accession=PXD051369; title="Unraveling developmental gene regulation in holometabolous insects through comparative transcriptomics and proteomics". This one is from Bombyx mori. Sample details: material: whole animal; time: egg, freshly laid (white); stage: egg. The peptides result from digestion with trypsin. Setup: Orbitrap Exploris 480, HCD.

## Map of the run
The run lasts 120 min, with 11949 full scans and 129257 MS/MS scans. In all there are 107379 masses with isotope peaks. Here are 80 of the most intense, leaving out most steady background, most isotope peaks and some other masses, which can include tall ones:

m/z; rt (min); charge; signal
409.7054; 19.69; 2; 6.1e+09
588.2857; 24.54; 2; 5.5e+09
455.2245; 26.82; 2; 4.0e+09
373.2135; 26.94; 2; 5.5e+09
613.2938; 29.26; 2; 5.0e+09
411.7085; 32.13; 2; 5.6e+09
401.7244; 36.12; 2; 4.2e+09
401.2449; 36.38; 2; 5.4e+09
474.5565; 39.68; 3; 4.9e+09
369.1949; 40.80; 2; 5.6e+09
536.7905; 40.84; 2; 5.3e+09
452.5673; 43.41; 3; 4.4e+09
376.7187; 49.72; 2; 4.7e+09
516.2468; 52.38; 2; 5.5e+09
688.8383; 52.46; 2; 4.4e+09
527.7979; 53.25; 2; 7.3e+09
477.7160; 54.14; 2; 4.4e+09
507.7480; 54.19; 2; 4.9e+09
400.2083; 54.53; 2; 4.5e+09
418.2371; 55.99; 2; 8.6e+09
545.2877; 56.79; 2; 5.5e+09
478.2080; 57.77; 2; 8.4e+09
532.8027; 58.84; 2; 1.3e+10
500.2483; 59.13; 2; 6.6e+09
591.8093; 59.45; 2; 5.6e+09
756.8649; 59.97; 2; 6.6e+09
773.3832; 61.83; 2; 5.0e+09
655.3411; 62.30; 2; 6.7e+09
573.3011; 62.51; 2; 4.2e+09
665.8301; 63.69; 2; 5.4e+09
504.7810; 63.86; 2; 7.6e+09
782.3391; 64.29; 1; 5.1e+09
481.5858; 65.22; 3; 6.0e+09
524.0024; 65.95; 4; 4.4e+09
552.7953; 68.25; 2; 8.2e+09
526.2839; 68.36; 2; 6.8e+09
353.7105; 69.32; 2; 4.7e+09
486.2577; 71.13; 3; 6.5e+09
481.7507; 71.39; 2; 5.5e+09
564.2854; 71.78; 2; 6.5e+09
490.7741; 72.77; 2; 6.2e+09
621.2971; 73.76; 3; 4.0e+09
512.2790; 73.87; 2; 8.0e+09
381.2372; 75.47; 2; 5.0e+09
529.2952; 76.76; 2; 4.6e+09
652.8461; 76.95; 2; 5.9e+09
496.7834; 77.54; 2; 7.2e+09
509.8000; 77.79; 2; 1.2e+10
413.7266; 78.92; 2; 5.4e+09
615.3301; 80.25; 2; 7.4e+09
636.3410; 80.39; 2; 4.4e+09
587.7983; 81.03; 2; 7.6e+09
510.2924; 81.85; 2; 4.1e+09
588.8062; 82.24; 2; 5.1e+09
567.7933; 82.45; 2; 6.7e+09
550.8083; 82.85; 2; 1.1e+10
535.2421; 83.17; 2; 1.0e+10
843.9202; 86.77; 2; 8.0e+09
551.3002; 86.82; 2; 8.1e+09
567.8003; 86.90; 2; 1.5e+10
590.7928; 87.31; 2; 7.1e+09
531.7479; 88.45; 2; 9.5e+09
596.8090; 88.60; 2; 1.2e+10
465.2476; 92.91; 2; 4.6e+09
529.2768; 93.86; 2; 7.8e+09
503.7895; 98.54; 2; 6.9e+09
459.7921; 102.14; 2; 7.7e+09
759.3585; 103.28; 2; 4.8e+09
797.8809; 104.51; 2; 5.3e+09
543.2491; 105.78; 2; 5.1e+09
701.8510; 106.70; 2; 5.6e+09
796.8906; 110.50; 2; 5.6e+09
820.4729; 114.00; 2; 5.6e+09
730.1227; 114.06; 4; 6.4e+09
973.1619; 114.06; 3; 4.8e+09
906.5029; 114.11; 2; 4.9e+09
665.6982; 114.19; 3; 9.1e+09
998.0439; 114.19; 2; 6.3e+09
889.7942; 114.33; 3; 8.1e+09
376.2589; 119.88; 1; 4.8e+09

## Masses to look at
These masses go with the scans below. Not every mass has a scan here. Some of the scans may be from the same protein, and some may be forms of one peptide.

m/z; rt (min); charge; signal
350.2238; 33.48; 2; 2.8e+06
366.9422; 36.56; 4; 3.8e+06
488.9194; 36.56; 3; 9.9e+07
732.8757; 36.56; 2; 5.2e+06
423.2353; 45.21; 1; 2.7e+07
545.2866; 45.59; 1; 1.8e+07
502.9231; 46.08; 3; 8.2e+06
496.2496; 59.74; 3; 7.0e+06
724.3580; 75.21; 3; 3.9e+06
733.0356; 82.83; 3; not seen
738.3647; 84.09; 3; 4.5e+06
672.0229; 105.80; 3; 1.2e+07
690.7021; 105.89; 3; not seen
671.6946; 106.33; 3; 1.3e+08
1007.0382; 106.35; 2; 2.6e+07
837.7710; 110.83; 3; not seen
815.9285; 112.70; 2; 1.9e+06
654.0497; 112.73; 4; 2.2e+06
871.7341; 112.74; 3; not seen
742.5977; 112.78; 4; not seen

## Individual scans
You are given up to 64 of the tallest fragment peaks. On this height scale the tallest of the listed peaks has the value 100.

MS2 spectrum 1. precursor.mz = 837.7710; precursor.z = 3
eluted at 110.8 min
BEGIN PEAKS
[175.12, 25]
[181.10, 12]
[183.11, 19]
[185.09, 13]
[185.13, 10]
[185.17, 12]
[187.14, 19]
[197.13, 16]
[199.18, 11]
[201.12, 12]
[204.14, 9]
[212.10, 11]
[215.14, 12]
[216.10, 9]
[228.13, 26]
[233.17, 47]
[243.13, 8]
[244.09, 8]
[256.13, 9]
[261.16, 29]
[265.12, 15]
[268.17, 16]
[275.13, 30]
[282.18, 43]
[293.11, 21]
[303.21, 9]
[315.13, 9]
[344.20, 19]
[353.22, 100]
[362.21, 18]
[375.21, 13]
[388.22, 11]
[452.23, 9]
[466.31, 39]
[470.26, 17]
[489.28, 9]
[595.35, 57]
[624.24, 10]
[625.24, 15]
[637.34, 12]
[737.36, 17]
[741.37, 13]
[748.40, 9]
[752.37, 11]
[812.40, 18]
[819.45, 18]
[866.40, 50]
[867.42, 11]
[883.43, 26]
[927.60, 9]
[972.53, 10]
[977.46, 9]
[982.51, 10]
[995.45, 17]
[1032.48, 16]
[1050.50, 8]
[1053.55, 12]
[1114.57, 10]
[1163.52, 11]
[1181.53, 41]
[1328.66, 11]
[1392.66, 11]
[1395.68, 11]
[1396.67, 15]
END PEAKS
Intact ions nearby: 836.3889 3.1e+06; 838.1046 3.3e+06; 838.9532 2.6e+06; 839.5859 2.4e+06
Match: LNFVDVGTGSLGQGLAVAAGM[+15.9949]AYVGK, probability 0.90
Peak annotations: 204.14 [y2] | 228.13 [b2] | 303.21 [y3] | 375.21 [b3] | 741.37 [y7] | 748.40 [y8-64] | 812.40 [y8] | 866.40 [y9-17] | 883.43 [y9] | 982.51 [y10] | 1053.55 [y11] | 1328.66 [b14-17]

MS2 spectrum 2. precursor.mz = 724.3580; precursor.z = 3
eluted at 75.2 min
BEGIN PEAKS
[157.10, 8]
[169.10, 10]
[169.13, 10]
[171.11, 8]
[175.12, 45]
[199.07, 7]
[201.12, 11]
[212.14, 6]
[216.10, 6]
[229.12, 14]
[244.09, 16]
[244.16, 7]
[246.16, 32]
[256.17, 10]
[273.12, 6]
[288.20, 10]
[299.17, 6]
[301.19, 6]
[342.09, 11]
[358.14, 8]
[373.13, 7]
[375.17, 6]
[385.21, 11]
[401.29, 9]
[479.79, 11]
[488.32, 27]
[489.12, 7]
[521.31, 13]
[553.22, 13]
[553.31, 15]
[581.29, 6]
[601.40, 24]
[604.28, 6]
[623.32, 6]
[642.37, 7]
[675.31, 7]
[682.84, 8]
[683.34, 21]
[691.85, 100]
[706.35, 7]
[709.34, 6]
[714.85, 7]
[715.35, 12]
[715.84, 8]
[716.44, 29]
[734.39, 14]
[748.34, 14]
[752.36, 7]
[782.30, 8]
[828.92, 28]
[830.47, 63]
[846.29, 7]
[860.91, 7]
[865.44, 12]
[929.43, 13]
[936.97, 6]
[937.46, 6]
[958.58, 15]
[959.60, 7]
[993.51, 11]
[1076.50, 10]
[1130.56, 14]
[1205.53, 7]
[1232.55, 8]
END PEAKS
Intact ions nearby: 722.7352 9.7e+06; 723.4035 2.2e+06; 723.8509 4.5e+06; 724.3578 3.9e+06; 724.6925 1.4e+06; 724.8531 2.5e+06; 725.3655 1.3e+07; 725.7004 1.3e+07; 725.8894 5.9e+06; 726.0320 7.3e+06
Match: LGQSEPTSLQHQLEVYDAR, probability 0.90
Peak annotations: 171.11 [b2] | 175.12 [y1] | 246.16 [y2] | 299.17 [b3] | 581.29 [b11-17^2] | 623.32 [y5] | 752.36 [y6] | 828.92 [y14^2] | 865.44 [y7] | 936.97 [y16^2] | 993.51 [y8] | 1130.56 [y9]

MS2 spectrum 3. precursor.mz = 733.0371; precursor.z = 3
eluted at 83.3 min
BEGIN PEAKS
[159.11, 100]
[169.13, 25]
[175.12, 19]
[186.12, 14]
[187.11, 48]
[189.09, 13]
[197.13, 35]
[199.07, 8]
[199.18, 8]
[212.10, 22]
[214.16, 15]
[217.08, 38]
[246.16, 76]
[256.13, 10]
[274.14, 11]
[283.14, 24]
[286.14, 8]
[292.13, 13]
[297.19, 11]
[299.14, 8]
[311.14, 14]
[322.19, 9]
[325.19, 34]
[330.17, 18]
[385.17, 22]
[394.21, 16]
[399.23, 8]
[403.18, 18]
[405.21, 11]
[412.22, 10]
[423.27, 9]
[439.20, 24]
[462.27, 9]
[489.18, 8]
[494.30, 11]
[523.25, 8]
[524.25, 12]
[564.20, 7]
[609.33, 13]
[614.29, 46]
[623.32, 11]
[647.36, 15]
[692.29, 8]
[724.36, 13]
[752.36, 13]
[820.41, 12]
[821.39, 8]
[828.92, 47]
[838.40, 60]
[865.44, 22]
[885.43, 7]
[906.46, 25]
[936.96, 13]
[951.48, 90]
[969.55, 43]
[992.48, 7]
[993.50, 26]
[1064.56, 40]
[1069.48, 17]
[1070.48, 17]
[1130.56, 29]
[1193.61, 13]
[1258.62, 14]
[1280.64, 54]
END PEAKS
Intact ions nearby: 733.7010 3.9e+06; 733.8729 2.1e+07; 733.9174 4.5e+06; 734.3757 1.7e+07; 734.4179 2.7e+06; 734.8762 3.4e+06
Compared with scan 2, the neutral mass is about 26.04 Da heavier. Shared peaks include scan 2's y2, y5, y6, y7, y8, y9, y14^2 and y16^2.
Match: [+26.0157]-LGQSEPTSLQHQLEVYDAR, probability 0.85
Peak annotations: 169.13 [a2] | 175.12 [y1] | 197.13 [b2] | 246.16 [y2] | 286.14 [int(PTS)] | 297.19 [a3] | 325.19 [b3] | 394.21 [b4-18] | 412.22 [b4] | 523.25 [b5-18] | 524.25 [y4] | 623.32 [y5] | 752.36 [y6] | 820.41 [y14-17^2] | 828.92 [y14^2] | 865.44 [y7] | 936.96 [y16^2] | 992.48 [y17-17^2] | 993.50 [y8] | 1130.56 [y9] | 1258.62 [y10]

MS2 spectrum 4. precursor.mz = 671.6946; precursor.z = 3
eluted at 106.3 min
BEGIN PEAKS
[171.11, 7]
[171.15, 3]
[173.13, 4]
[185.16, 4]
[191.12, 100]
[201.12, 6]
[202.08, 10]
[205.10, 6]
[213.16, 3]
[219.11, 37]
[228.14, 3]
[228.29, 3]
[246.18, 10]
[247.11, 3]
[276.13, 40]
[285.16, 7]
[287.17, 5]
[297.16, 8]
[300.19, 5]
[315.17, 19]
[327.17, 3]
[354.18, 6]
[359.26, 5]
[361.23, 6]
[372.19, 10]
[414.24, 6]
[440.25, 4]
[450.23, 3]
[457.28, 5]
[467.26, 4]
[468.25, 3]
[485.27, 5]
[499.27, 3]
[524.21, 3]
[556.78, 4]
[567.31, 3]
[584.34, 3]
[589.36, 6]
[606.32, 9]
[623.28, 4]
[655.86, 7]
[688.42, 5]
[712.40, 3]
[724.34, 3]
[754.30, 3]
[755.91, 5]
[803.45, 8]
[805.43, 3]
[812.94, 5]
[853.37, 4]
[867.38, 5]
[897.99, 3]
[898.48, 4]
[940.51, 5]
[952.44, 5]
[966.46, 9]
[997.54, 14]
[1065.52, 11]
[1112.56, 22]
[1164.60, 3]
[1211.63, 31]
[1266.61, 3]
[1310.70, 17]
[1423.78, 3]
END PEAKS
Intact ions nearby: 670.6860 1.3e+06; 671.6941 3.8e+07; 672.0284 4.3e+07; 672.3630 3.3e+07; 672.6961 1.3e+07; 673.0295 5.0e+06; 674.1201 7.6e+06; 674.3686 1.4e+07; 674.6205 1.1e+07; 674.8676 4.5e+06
Match: AFGLNSLVVDGHDVTELVK, probability 0.99
Peak annotations: 171.11 [int(GL)] | 173.13 [int(SL-28)] | 185.16 [int(LV-28)] | 191.12 [a2] | 201.12 [int(SL)] | 202.08 [int(NS)] | 205.10 [int(FG)] | 213.16 [int(LV)] | 219.11 [b2] | 228.14 [int(LN)] | 246.18 [y2] | 276.13 [b3] | 285.16 [int(GLN)] | 297.16 [int(LNS-18)] | 300.19 [int(SLV)] | 315.17 [int(LNS)] | 359.26 [y3] | 372.19 [int(GLNS)] | 414.24 [int(NSLV)] | 499.27 [y9^2] | 556.78 [y10^2] | 589.36 [y5] | 606.32 [y11^2] | 655.86 [y12^2] | 688.42 [y6] | 712.40 [y13^2] | 755.91 [y14^2] | 803.45 [y7] | 812.94 [y15^2] | 897.99 [y17^2] | 898.48 [y17^2 M+1] | 940.51 [y8] | 997.54 [y9] | 1112.56 [y10] | 1211.63 [y11] | 1310.70 [y12] | 1423.78 [y13]

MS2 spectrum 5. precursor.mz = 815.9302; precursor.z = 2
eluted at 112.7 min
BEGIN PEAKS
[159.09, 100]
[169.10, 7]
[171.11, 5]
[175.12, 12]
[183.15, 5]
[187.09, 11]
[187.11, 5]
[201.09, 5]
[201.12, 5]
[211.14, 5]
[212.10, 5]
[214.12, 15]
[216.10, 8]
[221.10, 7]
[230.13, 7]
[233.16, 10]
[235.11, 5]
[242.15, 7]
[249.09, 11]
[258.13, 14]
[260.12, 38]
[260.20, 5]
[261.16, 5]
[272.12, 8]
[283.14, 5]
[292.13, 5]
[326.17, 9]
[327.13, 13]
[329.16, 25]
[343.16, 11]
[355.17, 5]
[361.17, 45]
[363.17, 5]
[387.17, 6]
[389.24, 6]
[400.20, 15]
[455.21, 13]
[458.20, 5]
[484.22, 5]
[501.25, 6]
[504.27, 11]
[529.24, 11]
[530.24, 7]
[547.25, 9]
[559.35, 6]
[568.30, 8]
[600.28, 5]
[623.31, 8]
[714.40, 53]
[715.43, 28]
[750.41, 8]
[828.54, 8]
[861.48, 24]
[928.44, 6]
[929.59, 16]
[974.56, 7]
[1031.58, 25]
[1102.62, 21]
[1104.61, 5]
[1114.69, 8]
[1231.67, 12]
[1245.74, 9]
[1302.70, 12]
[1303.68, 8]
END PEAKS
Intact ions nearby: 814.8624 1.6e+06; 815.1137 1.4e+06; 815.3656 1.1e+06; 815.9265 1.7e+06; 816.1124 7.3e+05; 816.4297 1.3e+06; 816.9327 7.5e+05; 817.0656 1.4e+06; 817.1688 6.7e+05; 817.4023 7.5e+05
Match: AAWAEAGLFPLDELK, probability 0.99
Peak annotations: 159.09 [Imm-W] | 171.11 [int(GL)] | 183.15 [int(PL-28)] | 201.09 [int(AE)] | 211.14 [int(PL)] | 230.13 [int(AW-28)] | 233.16 [int(LF-28)] | 242.15 [int(AGL)] | 258.13 [int(AW)] | 260.20 [y2] | 261.16 [int(LF)] | 272.12 [int(AEA)] | 326.17 [int(PLD)] | 329.16 [b3] | 387.17 [int(WAE)] | 389.24 [y3] | 400.20 [b4] | 501.25 [a5] | 504.27 [y4] | 529.24 [b5] | 568.30 [int(PLDEL)] | 600.28 [b6] | 714.40 [y6] | 861.48 [y7] | 974.56 [y8] | 1031.58 [y9] | 1102.62 [y10] | 1231.67 [y11] | 1302.70 [y12]

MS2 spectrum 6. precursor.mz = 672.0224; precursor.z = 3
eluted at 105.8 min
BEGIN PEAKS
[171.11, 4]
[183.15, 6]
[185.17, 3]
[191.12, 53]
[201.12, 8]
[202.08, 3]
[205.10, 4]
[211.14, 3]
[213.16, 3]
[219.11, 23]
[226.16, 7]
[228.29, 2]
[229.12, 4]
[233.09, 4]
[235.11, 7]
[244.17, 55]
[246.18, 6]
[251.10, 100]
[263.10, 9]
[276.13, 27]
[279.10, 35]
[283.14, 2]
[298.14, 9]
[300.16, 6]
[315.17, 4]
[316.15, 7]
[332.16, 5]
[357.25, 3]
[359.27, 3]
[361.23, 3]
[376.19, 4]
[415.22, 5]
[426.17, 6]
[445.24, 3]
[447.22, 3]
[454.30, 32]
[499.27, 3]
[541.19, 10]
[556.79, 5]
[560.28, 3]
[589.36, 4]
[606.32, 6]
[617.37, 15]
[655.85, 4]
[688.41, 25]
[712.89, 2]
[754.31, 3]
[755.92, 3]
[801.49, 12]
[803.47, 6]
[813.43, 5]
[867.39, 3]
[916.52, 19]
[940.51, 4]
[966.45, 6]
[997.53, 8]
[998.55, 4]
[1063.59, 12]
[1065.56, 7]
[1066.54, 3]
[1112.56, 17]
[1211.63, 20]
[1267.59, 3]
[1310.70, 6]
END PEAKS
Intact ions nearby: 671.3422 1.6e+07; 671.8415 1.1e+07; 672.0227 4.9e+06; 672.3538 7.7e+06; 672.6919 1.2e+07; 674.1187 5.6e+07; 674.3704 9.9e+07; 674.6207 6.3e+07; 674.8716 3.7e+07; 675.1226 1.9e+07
Compared with scan 4, this peptide measures about 0.98 Da heavier. Shared peaks include scan 4's y9, y9^2, y10, y10^2, y11^2, y12, y12^2 and y14^2. Moved by the same mass, divided by the ion's charge: that scan's y15^2 to 813.43.
Match: AFGLN[+0.9840]SLVVDGHDVTELVK, probability 0.98
Peak annotations: 191.12 [a2] | 219.11 [b2] | 246.18 [y2] | 276.13 [b3] | 298.14 [int(LN[+0.9840]S-18)] | 316.15 [int(LN[+0.9840]S)] | 359.27 [y3] | 415.22 [int(N[+0.9840]SLV)] | 499.27 [y9^2] | 556.79 [y10^2] | 589.36 [y5] | 606.32 [y11^2] | 655.85 [y12^2] | 755.92 [y14^2] | 803.47 [y7] | 813.43 [y15^2] | 940.51 [y8] | 997.53 [y9] | 1112.56 [y10] | 1211.63 [b12] | 1310.70 [y12]

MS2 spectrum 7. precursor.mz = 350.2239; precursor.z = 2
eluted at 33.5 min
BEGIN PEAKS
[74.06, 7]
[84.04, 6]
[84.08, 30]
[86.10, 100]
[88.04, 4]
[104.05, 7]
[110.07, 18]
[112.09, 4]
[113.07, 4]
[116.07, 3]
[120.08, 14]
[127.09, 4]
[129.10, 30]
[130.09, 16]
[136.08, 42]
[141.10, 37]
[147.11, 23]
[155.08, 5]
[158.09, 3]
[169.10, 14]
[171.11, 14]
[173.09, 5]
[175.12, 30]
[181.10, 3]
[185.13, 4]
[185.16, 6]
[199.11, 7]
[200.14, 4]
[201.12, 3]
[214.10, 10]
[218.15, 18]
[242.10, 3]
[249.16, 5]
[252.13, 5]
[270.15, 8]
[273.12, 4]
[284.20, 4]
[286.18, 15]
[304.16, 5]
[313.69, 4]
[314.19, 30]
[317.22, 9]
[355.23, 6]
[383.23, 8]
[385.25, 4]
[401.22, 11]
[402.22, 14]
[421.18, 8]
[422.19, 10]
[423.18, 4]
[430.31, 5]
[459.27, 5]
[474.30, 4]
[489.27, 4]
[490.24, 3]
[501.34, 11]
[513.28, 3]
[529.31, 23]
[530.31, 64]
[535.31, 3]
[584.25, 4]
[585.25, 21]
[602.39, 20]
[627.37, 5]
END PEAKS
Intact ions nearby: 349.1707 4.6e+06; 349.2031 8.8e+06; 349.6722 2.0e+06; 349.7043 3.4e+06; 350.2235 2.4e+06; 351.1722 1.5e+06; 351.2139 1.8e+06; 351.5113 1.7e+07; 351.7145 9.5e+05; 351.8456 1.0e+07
Match: PTALVAK, probability 0.99
Peak annotations: 74.06 [Imm-T] | 84.08 [Imm-K-17] | 86.10 [Imm-L/I] | 129.10 [y1-18] | 130.09 [y1-17] | 147.11 [y1] | 171.11 [a2] | 181.10 [b2-18] | 199.11 [b2] | 200.14 [y2-18] | 201.12 [y2-17] | 218.15 [y2] | 252.13 [b3-18] | 270.15 [b3] | 284.20 [int(ALV)] | 286.18 [int(TAL)] | 317.22 [y3] | 355.23 [a4] | 383.23 [b4] | 385.25 [int(TALV)] | 430.31 [y4] | 501.34 [y5] | 602.39 [y6]

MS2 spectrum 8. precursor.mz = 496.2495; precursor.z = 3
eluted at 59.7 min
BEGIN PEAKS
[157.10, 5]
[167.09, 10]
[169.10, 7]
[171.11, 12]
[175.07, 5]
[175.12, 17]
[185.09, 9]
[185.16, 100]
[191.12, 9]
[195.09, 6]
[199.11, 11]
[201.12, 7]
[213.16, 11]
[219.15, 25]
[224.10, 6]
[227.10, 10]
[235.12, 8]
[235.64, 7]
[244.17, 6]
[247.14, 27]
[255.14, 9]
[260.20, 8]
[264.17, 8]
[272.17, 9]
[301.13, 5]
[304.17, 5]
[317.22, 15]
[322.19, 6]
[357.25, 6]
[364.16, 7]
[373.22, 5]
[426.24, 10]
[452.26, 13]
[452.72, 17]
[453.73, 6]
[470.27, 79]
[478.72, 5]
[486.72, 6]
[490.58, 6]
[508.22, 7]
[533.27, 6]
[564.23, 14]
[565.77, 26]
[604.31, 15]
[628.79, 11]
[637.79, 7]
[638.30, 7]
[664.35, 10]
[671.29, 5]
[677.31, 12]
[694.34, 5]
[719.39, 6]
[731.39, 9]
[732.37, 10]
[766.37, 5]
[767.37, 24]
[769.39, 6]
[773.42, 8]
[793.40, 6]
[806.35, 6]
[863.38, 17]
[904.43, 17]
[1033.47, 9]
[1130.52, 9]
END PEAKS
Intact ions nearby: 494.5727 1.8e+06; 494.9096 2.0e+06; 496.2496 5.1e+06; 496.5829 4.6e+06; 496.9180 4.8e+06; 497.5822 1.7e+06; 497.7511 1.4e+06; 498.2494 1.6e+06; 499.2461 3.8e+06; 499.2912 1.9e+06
Match: KLDSDLEGHPTPR plus a sodium ion in place of a proton (+21.982 Da), site not determined, probability 0.90
Peak annotations: 175.12 [y1] | 235.64 [y4^2] | 255.14 [y2-17] | 272.17 [y2] | 304.17 [y5^2] | 373.22 [y3] | 452.26 [y4-18] | 470.27 [y4] | 490.58 [precursor-17^3] | 564.23 [b5-17] | 565.77 [y10^2] | 664.35 [y6] | 677.31 [b6-17] | 694.34 [b6] | 793.40 [y7] | 806.35 [b7-17] | 863.38 [b8-17] | 1130.52 [y10]

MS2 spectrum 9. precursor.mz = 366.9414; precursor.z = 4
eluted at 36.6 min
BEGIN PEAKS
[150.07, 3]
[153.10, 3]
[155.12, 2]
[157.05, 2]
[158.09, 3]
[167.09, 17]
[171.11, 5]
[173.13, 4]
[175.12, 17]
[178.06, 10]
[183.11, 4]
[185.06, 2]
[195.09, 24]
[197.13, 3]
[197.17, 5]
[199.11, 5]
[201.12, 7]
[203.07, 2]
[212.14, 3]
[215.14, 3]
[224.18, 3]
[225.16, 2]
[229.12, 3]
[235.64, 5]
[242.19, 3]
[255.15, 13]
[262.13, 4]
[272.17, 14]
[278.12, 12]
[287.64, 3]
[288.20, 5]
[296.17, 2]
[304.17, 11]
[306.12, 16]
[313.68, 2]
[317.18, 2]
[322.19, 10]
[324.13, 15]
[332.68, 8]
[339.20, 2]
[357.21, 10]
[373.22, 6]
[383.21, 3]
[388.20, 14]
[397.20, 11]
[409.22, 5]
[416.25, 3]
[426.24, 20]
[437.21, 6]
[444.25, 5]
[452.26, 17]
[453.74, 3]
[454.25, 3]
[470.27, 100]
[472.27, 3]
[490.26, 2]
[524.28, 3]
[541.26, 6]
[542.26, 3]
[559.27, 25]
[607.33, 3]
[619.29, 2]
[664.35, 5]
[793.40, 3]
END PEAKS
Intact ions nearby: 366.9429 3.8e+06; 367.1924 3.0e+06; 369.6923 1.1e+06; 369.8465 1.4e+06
Compared with scan 8, the neutral mass is about 21.99 Da lighter. The peaks in common include that scan's y1, y2, y3, y4, y4^2, y5^2, y6 and y7.
Match: KLDSDLEGHPTPR, probability 0.99
Peak annotations: 158.09 [y1-17] | 167.09 [int(GH-28)] | 171.11 [int(PT-28)] | 175.12 [y1] | 185.06 [int(DS-18)] | 195.09 [int(GH)] | 199.11 [int(PT)] | 201.12 [int(LD-28)] | 203.07 [int(DS)] | 224.18 [b2-18] | 225.16 [b2-17] | 229.12 [int(LD)] | 235.64 [y4^2] | 242.19 [b2] | 255.15 [y2-17] | 272.17 [y2] | 304.17 [y5^2] | 306.12 [int(EGH-18)] | 324.13 [int(EGH)] | 332.68 [y6^2] | 339.20 [b3-18] | 357.21 [b3] | 373.22 [y3] | 388.20 [y7-18^2] | 397.20 [y7^2] | 416.25 [a4] | 437.21 [int(LEGH)] | 444.25 [b4] | 452.26 [y4-18] | 453.74 [y8^2] | 470.27 [y4] | 541.26 [b5-18] | 559.27 [b5] | 607.33 [y5] | 664.35 [y6] | 793.40 [y7]

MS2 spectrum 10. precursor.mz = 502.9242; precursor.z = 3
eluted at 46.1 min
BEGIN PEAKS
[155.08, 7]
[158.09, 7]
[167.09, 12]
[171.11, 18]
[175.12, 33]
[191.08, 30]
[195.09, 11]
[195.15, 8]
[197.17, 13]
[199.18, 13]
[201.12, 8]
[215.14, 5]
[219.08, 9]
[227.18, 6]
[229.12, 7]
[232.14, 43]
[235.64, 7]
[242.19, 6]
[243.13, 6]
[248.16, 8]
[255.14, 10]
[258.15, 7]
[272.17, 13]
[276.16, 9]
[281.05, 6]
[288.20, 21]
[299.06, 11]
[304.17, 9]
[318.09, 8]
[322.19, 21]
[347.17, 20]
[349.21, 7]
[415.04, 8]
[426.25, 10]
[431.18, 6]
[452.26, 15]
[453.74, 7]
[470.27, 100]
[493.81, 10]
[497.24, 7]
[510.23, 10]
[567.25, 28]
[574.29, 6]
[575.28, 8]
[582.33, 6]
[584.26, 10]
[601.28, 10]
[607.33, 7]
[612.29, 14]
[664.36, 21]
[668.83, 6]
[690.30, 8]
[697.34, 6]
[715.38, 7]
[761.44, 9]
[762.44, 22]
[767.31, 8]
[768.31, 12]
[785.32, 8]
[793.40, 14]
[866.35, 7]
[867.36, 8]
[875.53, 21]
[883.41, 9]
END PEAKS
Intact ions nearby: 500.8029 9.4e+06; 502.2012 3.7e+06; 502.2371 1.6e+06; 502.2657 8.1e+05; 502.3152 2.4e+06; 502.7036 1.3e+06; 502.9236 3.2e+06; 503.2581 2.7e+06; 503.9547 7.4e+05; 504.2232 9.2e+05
Against scan 9, this peptide measures about 42.01 Da heavier. Shared peaks include that scan's y2, y4, y4^2, y5, y5^2, y6, y7 and y8^2. Moved by the same mass: scan 9's b5 to 601.28.
Match: [+42.0106]-KLDSDLEGHPTPR, probability 0.90
Peak annotations: 158.09 [y1-17] | 171.11 [b1] | 175.12 [y1] | 235.64 [y4^2] | 255.14 [y2-17] | 272.17 [y2] | 304.17 [y5^2] | 318.09 [int(DSD)] | 431.18 [int(LDSD)] | 452.26 [y4-18] | 453.74 [y8^2] | 470.27 [y4] | 497.24 [precursor-17^3] | 584.26 [b5-17] | 601.28 [b5] | 607.33 [y5] | 612.29 [y11^2] | 664.36 [y6] | 668.83 [y12^2] | 697.34 [b6-17] | 793.40 [y7] | 883.41 [b8-17]

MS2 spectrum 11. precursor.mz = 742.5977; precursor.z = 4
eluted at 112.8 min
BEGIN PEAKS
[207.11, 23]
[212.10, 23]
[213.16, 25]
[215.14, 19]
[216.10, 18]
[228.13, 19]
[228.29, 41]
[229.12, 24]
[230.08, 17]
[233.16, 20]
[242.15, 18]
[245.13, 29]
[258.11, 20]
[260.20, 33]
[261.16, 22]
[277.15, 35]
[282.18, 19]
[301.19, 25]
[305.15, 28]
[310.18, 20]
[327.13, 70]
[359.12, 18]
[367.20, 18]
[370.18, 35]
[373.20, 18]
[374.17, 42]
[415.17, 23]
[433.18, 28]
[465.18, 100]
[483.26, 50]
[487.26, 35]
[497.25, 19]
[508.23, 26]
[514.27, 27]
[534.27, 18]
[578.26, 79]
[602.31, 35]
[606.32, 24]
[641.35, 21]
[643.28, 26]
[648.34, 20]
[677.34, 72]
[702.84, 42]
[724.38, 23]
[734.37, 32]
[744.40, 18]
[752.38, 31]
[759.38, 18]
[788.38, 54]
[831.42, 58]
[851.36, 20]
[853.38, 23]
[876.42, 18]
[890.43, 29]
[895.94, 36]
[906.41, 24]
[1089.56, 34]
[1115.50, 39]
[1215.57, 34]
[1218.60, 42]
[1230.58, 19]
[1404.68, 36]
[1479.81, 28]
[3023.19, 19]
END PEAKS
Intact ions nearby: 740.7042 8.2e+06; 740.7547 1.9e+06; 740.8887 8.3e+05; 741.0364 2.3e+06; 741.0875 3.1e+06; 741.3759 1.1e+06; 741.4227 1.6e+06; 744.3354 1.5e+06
Match: [+42.0106]-VYC[+57.0215]LVGDGEAAEGSIWESLHFASHYK, probability 0.90
Peak annotations: 230.08 [int(GDG)] | 277.15 [a2] | 305.15 [b2] | 310.18 [y2] | 359.12 [int(GDGE)] | 373.20 [int(C[+57.0215]LV)] | 465.18 [b3] | 534.27 [y4] | 578.26 [b4] | 677.34 [b5] | 702.84 [y11^2] | 734.37 [b6] | 752.38 [y6] | 759.38 [y12^2] | 831.42 [y14^2] | 895.94 [y15^2] | 906.41 [b8] | 1089.56 [y9] | 1218.60 [y10] | 1404.68 [y11]

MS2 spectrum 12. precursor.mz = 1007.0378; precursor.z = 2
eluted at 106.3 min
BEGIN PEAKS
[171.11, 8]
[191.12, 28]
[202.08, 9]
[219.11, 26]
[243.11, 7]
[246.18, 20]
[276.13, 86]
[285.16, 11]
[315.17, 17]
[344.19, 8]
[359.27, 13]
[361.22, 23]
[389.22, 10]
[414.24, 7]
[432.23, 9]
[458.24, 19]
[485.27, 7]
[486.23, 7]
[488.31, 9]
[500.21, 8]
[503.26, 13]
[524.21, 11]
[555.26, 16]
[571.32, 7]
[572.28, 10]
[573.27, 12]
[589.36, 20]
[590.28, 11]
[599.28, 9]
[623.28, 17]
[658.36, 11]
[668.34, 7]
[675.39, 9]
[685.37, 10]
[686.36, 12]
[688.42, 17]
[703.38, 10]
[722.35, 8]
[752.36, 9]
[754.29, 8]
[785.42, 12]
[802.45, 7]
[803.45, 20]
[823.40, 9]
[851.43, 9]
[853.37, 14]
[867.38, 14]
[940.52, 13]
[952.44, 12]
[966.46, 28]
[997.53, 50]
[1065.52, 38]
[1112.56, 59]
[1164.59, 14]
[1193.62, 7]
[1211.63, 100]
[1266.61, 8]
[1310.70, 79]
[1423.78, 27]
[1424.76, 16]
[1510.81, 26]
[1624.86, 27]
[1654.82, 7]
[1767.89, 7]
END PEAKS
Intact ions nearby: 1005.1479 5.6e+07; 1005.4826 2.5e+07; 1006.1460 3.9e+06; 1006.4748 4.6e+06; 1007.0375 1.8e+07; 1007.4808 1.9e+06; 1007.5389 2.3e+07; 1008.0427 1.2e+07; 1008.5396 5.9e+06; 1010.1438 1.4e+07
The same neutral mass as scan 4, at another charge and at about the same time. Recurring here: that scan's y6, y7, y8, y9, y10, y11, y12 and y13.
Match: AFGLNSLVVDGHDVTELVK, probability 0.99
Peak annotations: 171.11 [int(GL)] | 191.12 [a2] | 202.08 [int(NS)] | 219.11 [b2] | 246.18 [y2] | 276.13 [b3] | 285.16 [int(GLN)] | 315.17 [int(LNS)] | 359.27 [y3] | 361.22 [a4] | 389.22 [b4] | 414.24 [int(NSLV)] | 432.23 [int(FGLN)] | 486.23 [b5-17] | 488.31 [y4] | 503.26 [b5] | 572.28 [b6-18] | 573.27 [b6-17] | 589.36 [y5] | 685.37 [b7-18] | 688.42 [y6] | 703.38 [b7] | 785.42 [b8-17] | 802.45 [b8] | 803.45 [y7] | 940.52 [y8] | 997.53 [y9] | 1112.56 [y10] | 1211.63 [y11] | 1310.70 [y12] | 1423.78 [y13] | 1510.81 [y14] | 1624.86 [y15] | 1654.82 [b16] | 1767.89 [b17]

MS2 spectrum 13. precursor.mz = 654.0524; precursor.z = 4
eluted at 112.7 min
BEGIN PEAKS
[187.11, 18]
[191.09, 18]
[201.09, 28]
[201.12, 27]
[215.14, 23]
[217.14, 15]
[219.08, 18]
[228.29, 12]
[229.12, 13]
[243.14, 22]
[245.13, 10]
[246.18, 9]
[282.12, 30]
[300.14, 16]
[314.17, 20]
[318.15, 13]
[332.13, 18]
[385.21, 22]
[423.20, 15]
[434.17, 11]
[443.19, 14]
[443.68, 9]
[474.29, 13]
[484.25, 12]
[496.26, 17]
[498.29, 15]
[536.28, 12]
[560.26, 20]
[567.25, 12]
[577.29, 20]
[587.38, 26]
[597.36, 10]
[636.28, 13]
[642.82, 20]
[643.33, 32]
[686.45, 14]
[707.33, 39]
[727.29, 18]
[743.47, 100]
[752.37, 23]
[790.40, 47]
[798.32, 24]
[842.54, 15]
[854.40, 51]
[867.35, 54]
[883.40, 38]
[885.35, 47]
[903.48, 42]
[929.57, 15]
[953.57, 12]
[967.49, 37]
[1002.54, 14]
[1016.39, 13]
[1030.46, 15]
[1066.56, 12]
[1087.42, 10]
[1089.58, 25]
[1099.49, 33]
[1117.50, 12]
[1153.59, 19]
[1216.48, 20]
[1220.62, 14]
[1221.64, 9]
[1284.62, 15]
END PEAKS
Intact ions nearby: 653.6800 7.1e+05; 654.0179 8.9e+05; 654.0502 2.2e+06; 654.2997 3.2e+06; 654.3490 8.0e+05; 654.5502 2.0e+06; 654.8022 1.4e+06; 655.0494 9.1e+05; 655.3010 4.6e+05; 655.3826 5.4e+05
Match: SGHPTSC[+57.0215]ASMAEIMSVLFFHTM[+15.9949]R, probability 0.90
Peak annotations: 187.11 [int(SV)] | 191.09 [int(SM-28)] | 201.09 [int(AE)] | 215.14 [int(EI-28)] | 217.14 [int(IM-28)] | 219.08 [int(SM)] | 243.14 [int(EI)] | 245.13 [int(IM)] | 282.12 [b3] | 300.14 [int(MSV-18)] | 314.17 [int(AEI)] | 318.15 [int(MSV)] | 332.13 [int(MAE)] | 423.20 [y3] | 434.17 [b9-18^2] | 443.19 [b9^2] | 484.25 [y7^2] | 496.26 [y4-64] | 560.26 [y4] | 567.25 [b6] | 577.29 [y9^2] | 642.82 [y10^2] | 643.33 [y10^2 M+1] | 707.33 [y5] | 727.29 [b7] | 790.40 [y13-18^2] | 798.32 [b8] | 854.40 [y6] | 867.35 [b9-18] | 885.35 [b9] | 903.48 [y7-64] | 967.49 [y7] | 1016.39 [b10] | 1066.56 [y8] | 1087.42 [b11] | 1089.58 [y9-64] | 1153.59 [y9] | 1216.48 [b12] | 1284.62 [y10]

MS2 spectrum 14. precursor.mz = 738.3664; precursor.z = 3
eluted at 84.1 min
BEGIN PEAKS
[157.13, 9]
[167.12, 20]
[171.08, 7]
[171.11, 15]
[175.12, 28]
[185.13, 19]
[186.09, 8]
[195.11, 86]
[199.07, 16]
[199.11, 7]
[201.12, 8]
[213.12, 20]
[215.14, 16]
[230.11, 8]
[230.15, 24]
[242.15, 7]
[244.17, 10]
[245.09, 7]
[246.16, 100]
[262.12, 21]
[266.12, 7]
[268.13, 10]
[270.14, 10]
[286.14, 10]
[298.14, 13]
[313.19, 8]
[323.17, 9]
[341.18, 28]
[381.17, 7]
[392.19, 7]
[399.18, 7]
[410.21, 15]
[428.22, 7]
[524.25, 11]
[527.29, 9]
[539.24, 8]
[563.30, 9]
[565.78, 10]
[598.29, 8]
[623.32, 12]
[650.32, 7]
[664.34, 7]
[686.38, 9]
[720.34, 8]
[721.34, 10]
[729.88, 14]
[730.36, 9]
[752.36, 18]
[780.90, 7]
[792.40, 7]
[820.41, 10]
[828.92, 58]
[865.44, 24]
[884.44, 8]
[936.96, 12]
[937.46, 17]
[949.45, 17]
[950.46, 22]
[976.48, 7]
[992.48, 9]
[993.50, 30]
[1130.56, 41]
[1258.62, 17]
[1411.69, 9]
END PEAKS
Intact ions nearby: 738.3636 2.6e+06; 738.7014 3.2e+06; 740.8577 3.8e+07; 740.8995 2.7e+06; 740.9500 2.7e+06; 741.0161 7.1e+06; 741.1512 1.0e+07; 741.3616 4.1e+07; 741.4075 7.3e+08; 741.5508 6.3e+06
Against scan 2, the neutral mass is about 42.03 Da heavier. Recurring here: that scan's y2, y5, y6, y7, y8, y9, y14^2 and y16^2.
Match: [+42.0106]-LGQSEPTSLQHQLEVYDAR, probability 0.85
Peak annotations: 171.11 [int(PT-28)] | 175.12 [y1] | 185.13 [a2] | 186.09 [int(GQ)] | 195.11 [b2-18] | 199.11 [int(PT)] | 201.12 [int(SL)] | 213.12 [b2] | 242.15 [int(LQ)] | 246.16 [y2] | 268.13 [int(PTS-18)] | 286.14 [int(PTS)] | 313.19 [a3] | 323.17 [b3-18] | 341.18 [b3] | 410.21 [b4-18] | 428.22 [b4] | 524.25 [y4] | 527.29 [int(PTSLQ)] | 539.24 [b5-18] | 565.78 [y9^2] | 623.32 [y5] | 664.34 [int(PTSLQH)] | 729.88 [y12^2] | 752.36 [y6] | 820.41 [y14-17^2] | 828.92 [y14^2] | 865.44 [y7] | 884.44 [y15-18^2] | 936.96 [y16^2] | 937.46 [b9-18] | 976.48 [y8-17] | 992.48 [y17-17^2] | 993.50 [y8] | 1130.56 [y9] | 1258.62 [y10]

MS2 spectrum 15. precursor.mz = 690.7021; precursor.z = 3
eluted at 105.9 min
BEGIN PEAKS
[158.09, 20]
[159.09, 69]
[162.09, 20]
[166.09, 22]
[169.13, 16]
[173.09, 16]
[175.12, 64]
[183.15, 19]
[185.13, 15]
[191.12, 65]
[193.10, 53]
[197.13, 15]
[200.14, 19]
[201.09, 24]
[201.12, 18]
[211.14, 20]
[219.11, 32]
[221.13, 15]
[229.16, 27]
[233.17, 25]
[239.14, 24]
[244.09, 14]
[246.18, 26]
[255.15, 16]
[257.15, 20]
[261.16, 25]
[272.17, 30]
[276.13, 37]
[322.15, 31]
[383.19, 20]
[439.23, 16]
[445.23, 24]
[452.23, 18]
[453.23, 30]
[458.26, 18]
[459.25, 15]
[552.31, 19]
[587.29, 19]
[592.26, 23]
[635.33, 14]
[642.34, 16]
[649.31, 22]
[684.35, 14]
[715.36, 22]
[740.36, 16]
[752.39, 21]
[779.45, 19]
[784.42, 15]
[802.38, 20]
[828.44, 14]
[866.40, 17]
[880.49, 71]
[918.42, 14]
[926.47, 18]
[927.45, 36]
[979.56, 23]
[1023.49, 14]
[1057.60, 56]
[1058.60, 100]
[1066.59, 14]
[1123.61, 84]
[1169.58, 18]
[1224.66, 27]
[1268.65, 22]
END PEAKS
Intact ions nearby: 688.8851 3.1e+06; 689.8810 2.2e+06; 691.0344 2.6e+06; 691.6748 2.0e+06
Match: AFGLNSLVVDGH[+57.0215]DVTELVK, probability 0.25
Peak annotations: 191.12 [a2] | 219.11 [b2] | 229.16 [y2-17] | 246.18 [y2] | 276.13 [b3] | 784.42 [y14^2] | 1169.58 [y10] | 1268.65 [y11]

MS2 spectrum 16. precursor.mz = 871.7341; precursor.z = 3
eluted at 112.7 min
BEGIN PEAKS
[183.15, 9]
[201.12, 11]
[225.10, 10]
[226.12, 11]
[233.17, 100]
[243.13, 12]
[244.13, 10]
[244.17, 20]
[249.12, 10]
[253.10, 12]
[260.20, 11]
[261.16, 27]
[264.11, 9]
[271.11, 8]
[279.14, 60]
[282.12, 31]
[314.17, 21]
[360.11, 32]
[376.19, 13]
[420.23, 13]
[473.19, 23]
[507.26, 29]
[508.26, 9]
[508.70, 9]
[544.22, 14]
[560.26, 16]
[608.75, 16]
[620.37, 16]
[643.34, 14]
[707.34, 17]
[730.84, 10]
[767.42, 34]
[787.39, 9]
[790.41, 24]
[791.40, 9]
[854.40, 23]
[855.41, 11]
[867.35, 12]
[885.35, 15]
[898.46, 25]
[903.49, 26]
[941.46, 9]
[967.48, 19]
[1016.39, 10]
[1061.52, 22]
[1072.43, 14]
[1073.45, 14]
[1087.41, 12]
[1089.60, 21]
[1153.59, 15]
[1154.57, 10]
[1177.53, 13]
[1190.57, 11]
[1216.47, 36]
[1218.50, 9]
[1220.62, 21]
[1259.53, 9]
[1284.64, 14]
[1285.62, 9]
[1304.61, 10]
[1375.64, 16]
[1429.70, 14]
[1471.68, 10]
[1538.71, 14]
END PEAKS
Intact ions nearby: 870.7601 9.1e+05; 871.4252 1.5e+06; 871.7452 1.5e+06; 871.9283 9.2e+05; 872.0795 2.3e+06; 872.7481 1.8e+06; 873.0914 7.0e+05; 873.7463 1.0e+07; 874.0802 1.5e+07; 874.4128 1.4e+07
Same neutral mass as scan 13, in a different charge state and at about the same time. The peaks in common include scan 13's b10, b12, y4, y5, y6, y7, y9 and y10.
Match: SGHPTSC[+57.0215]ASMAEIMSVLFFHTM[+15.9949]R, probability 0.90
Peak annotations: 264.11 [b3-18] | 282.12 [b3] | 314.17 [int(AEI)] | 508.70 [b10^2] | 544.22 [b11^2] | 560.26 [y4] | 608.75 [b12^2] | 643.34 [y5-64] | 707.34 [y5] | 854.40 [y6] | 867.35 [b9-18] | 885.35 [b9] | 903.49 [y7-64] | 967.48 [y7] | 1016.39 [b10] | 1153.59 [y9] | 1216.47 [b12] | 1220.62 [y10-64] | 1284.64 [y10]

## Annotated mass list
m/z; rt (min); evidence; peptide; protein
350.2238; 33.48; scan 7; PTALVAK; transketolase (Q2F645)
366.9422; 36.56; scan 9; KLDSDLEGHPTPR; transketolase (Q2F645)
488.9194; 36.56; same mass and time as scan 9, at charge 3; KLDSDLEGHPTPR; transketolase (Q2F645)
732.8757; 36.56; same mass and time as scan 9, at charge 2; KLDSDLEGHPTPR; transketolase (Q2F645)
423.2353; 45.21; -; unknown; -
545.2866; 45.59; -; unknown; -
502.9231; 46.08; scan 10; [+42.0106]-KLDSDLEGHPTPR; transketolase (Q2F645)
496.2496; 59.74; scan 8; KLDSDLEGHPTPR, carrying a sodium ion in place of a proton (+21.982 Da) at an undetermined site; transketolase (Q2F645)
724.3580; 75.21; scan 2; LGQSEPTSLQHQLEVYDAR; transketolase (Q2F645)
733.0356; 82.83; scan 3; [+26.0157]-LGQSEPTSLQHQLEVYDAR; transketolase (Q2F645)
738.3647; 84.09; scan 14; [+42.0106]-LGQSEPTSLQHQLEVYDAR; transketolase (Q2F645)
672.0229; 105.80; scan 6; AFGLN[+0.9840]SLVVDGHDVTELVK; transketolase (Q2F645)
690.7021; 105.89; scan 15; AFGLNSLVVDGH[+57.0215]DVTELVK (only a guess); transketolase (Q2F645), if the peptide is right
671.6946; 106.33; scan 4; AFGLNSLVVDGHDVTELVK; transketolase (Q2F645)
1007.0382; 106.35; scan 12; AFGLNSLVVDGHDVTELVK; transketolase (Q2F645)
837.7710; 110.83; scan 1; LNFVDVGTGSLGQGLAVAAGM[+15.9949]AYVGK; transketolase (Q2F645)
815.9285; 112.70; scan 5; AAWAEAGLFPLDELK; transketolase (Q2F645)
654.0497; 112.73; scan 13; SGHPTSC[+57.0215]ASMAEIMSVLFFHTM[+15.9949]R; transketolase (Q2F645)
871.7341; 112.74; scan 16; SGHPTSC[+57.0215]ASMAEIMSVLFFHTM[+15.9949]R; transketolase (Q2F645)
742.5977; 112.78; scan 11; [+42.0106]-VYC[+57.0215]LVGDGEAAEGSIWESLHFASHYK; transketolase (Q2F645)

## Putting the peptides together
- Scans 1, 2, 3, 4, 5, 6, 7, 8, 9, 10, 11, 12, 13, 14 and 16: 8 peptides of transketolase (692848, Q2F645). These scans cover residues 32-54, 81-95, 99-137, 146-171, 184-202, 205-223 and 235-241 of its 622 residues. Scan 15 may belong here too.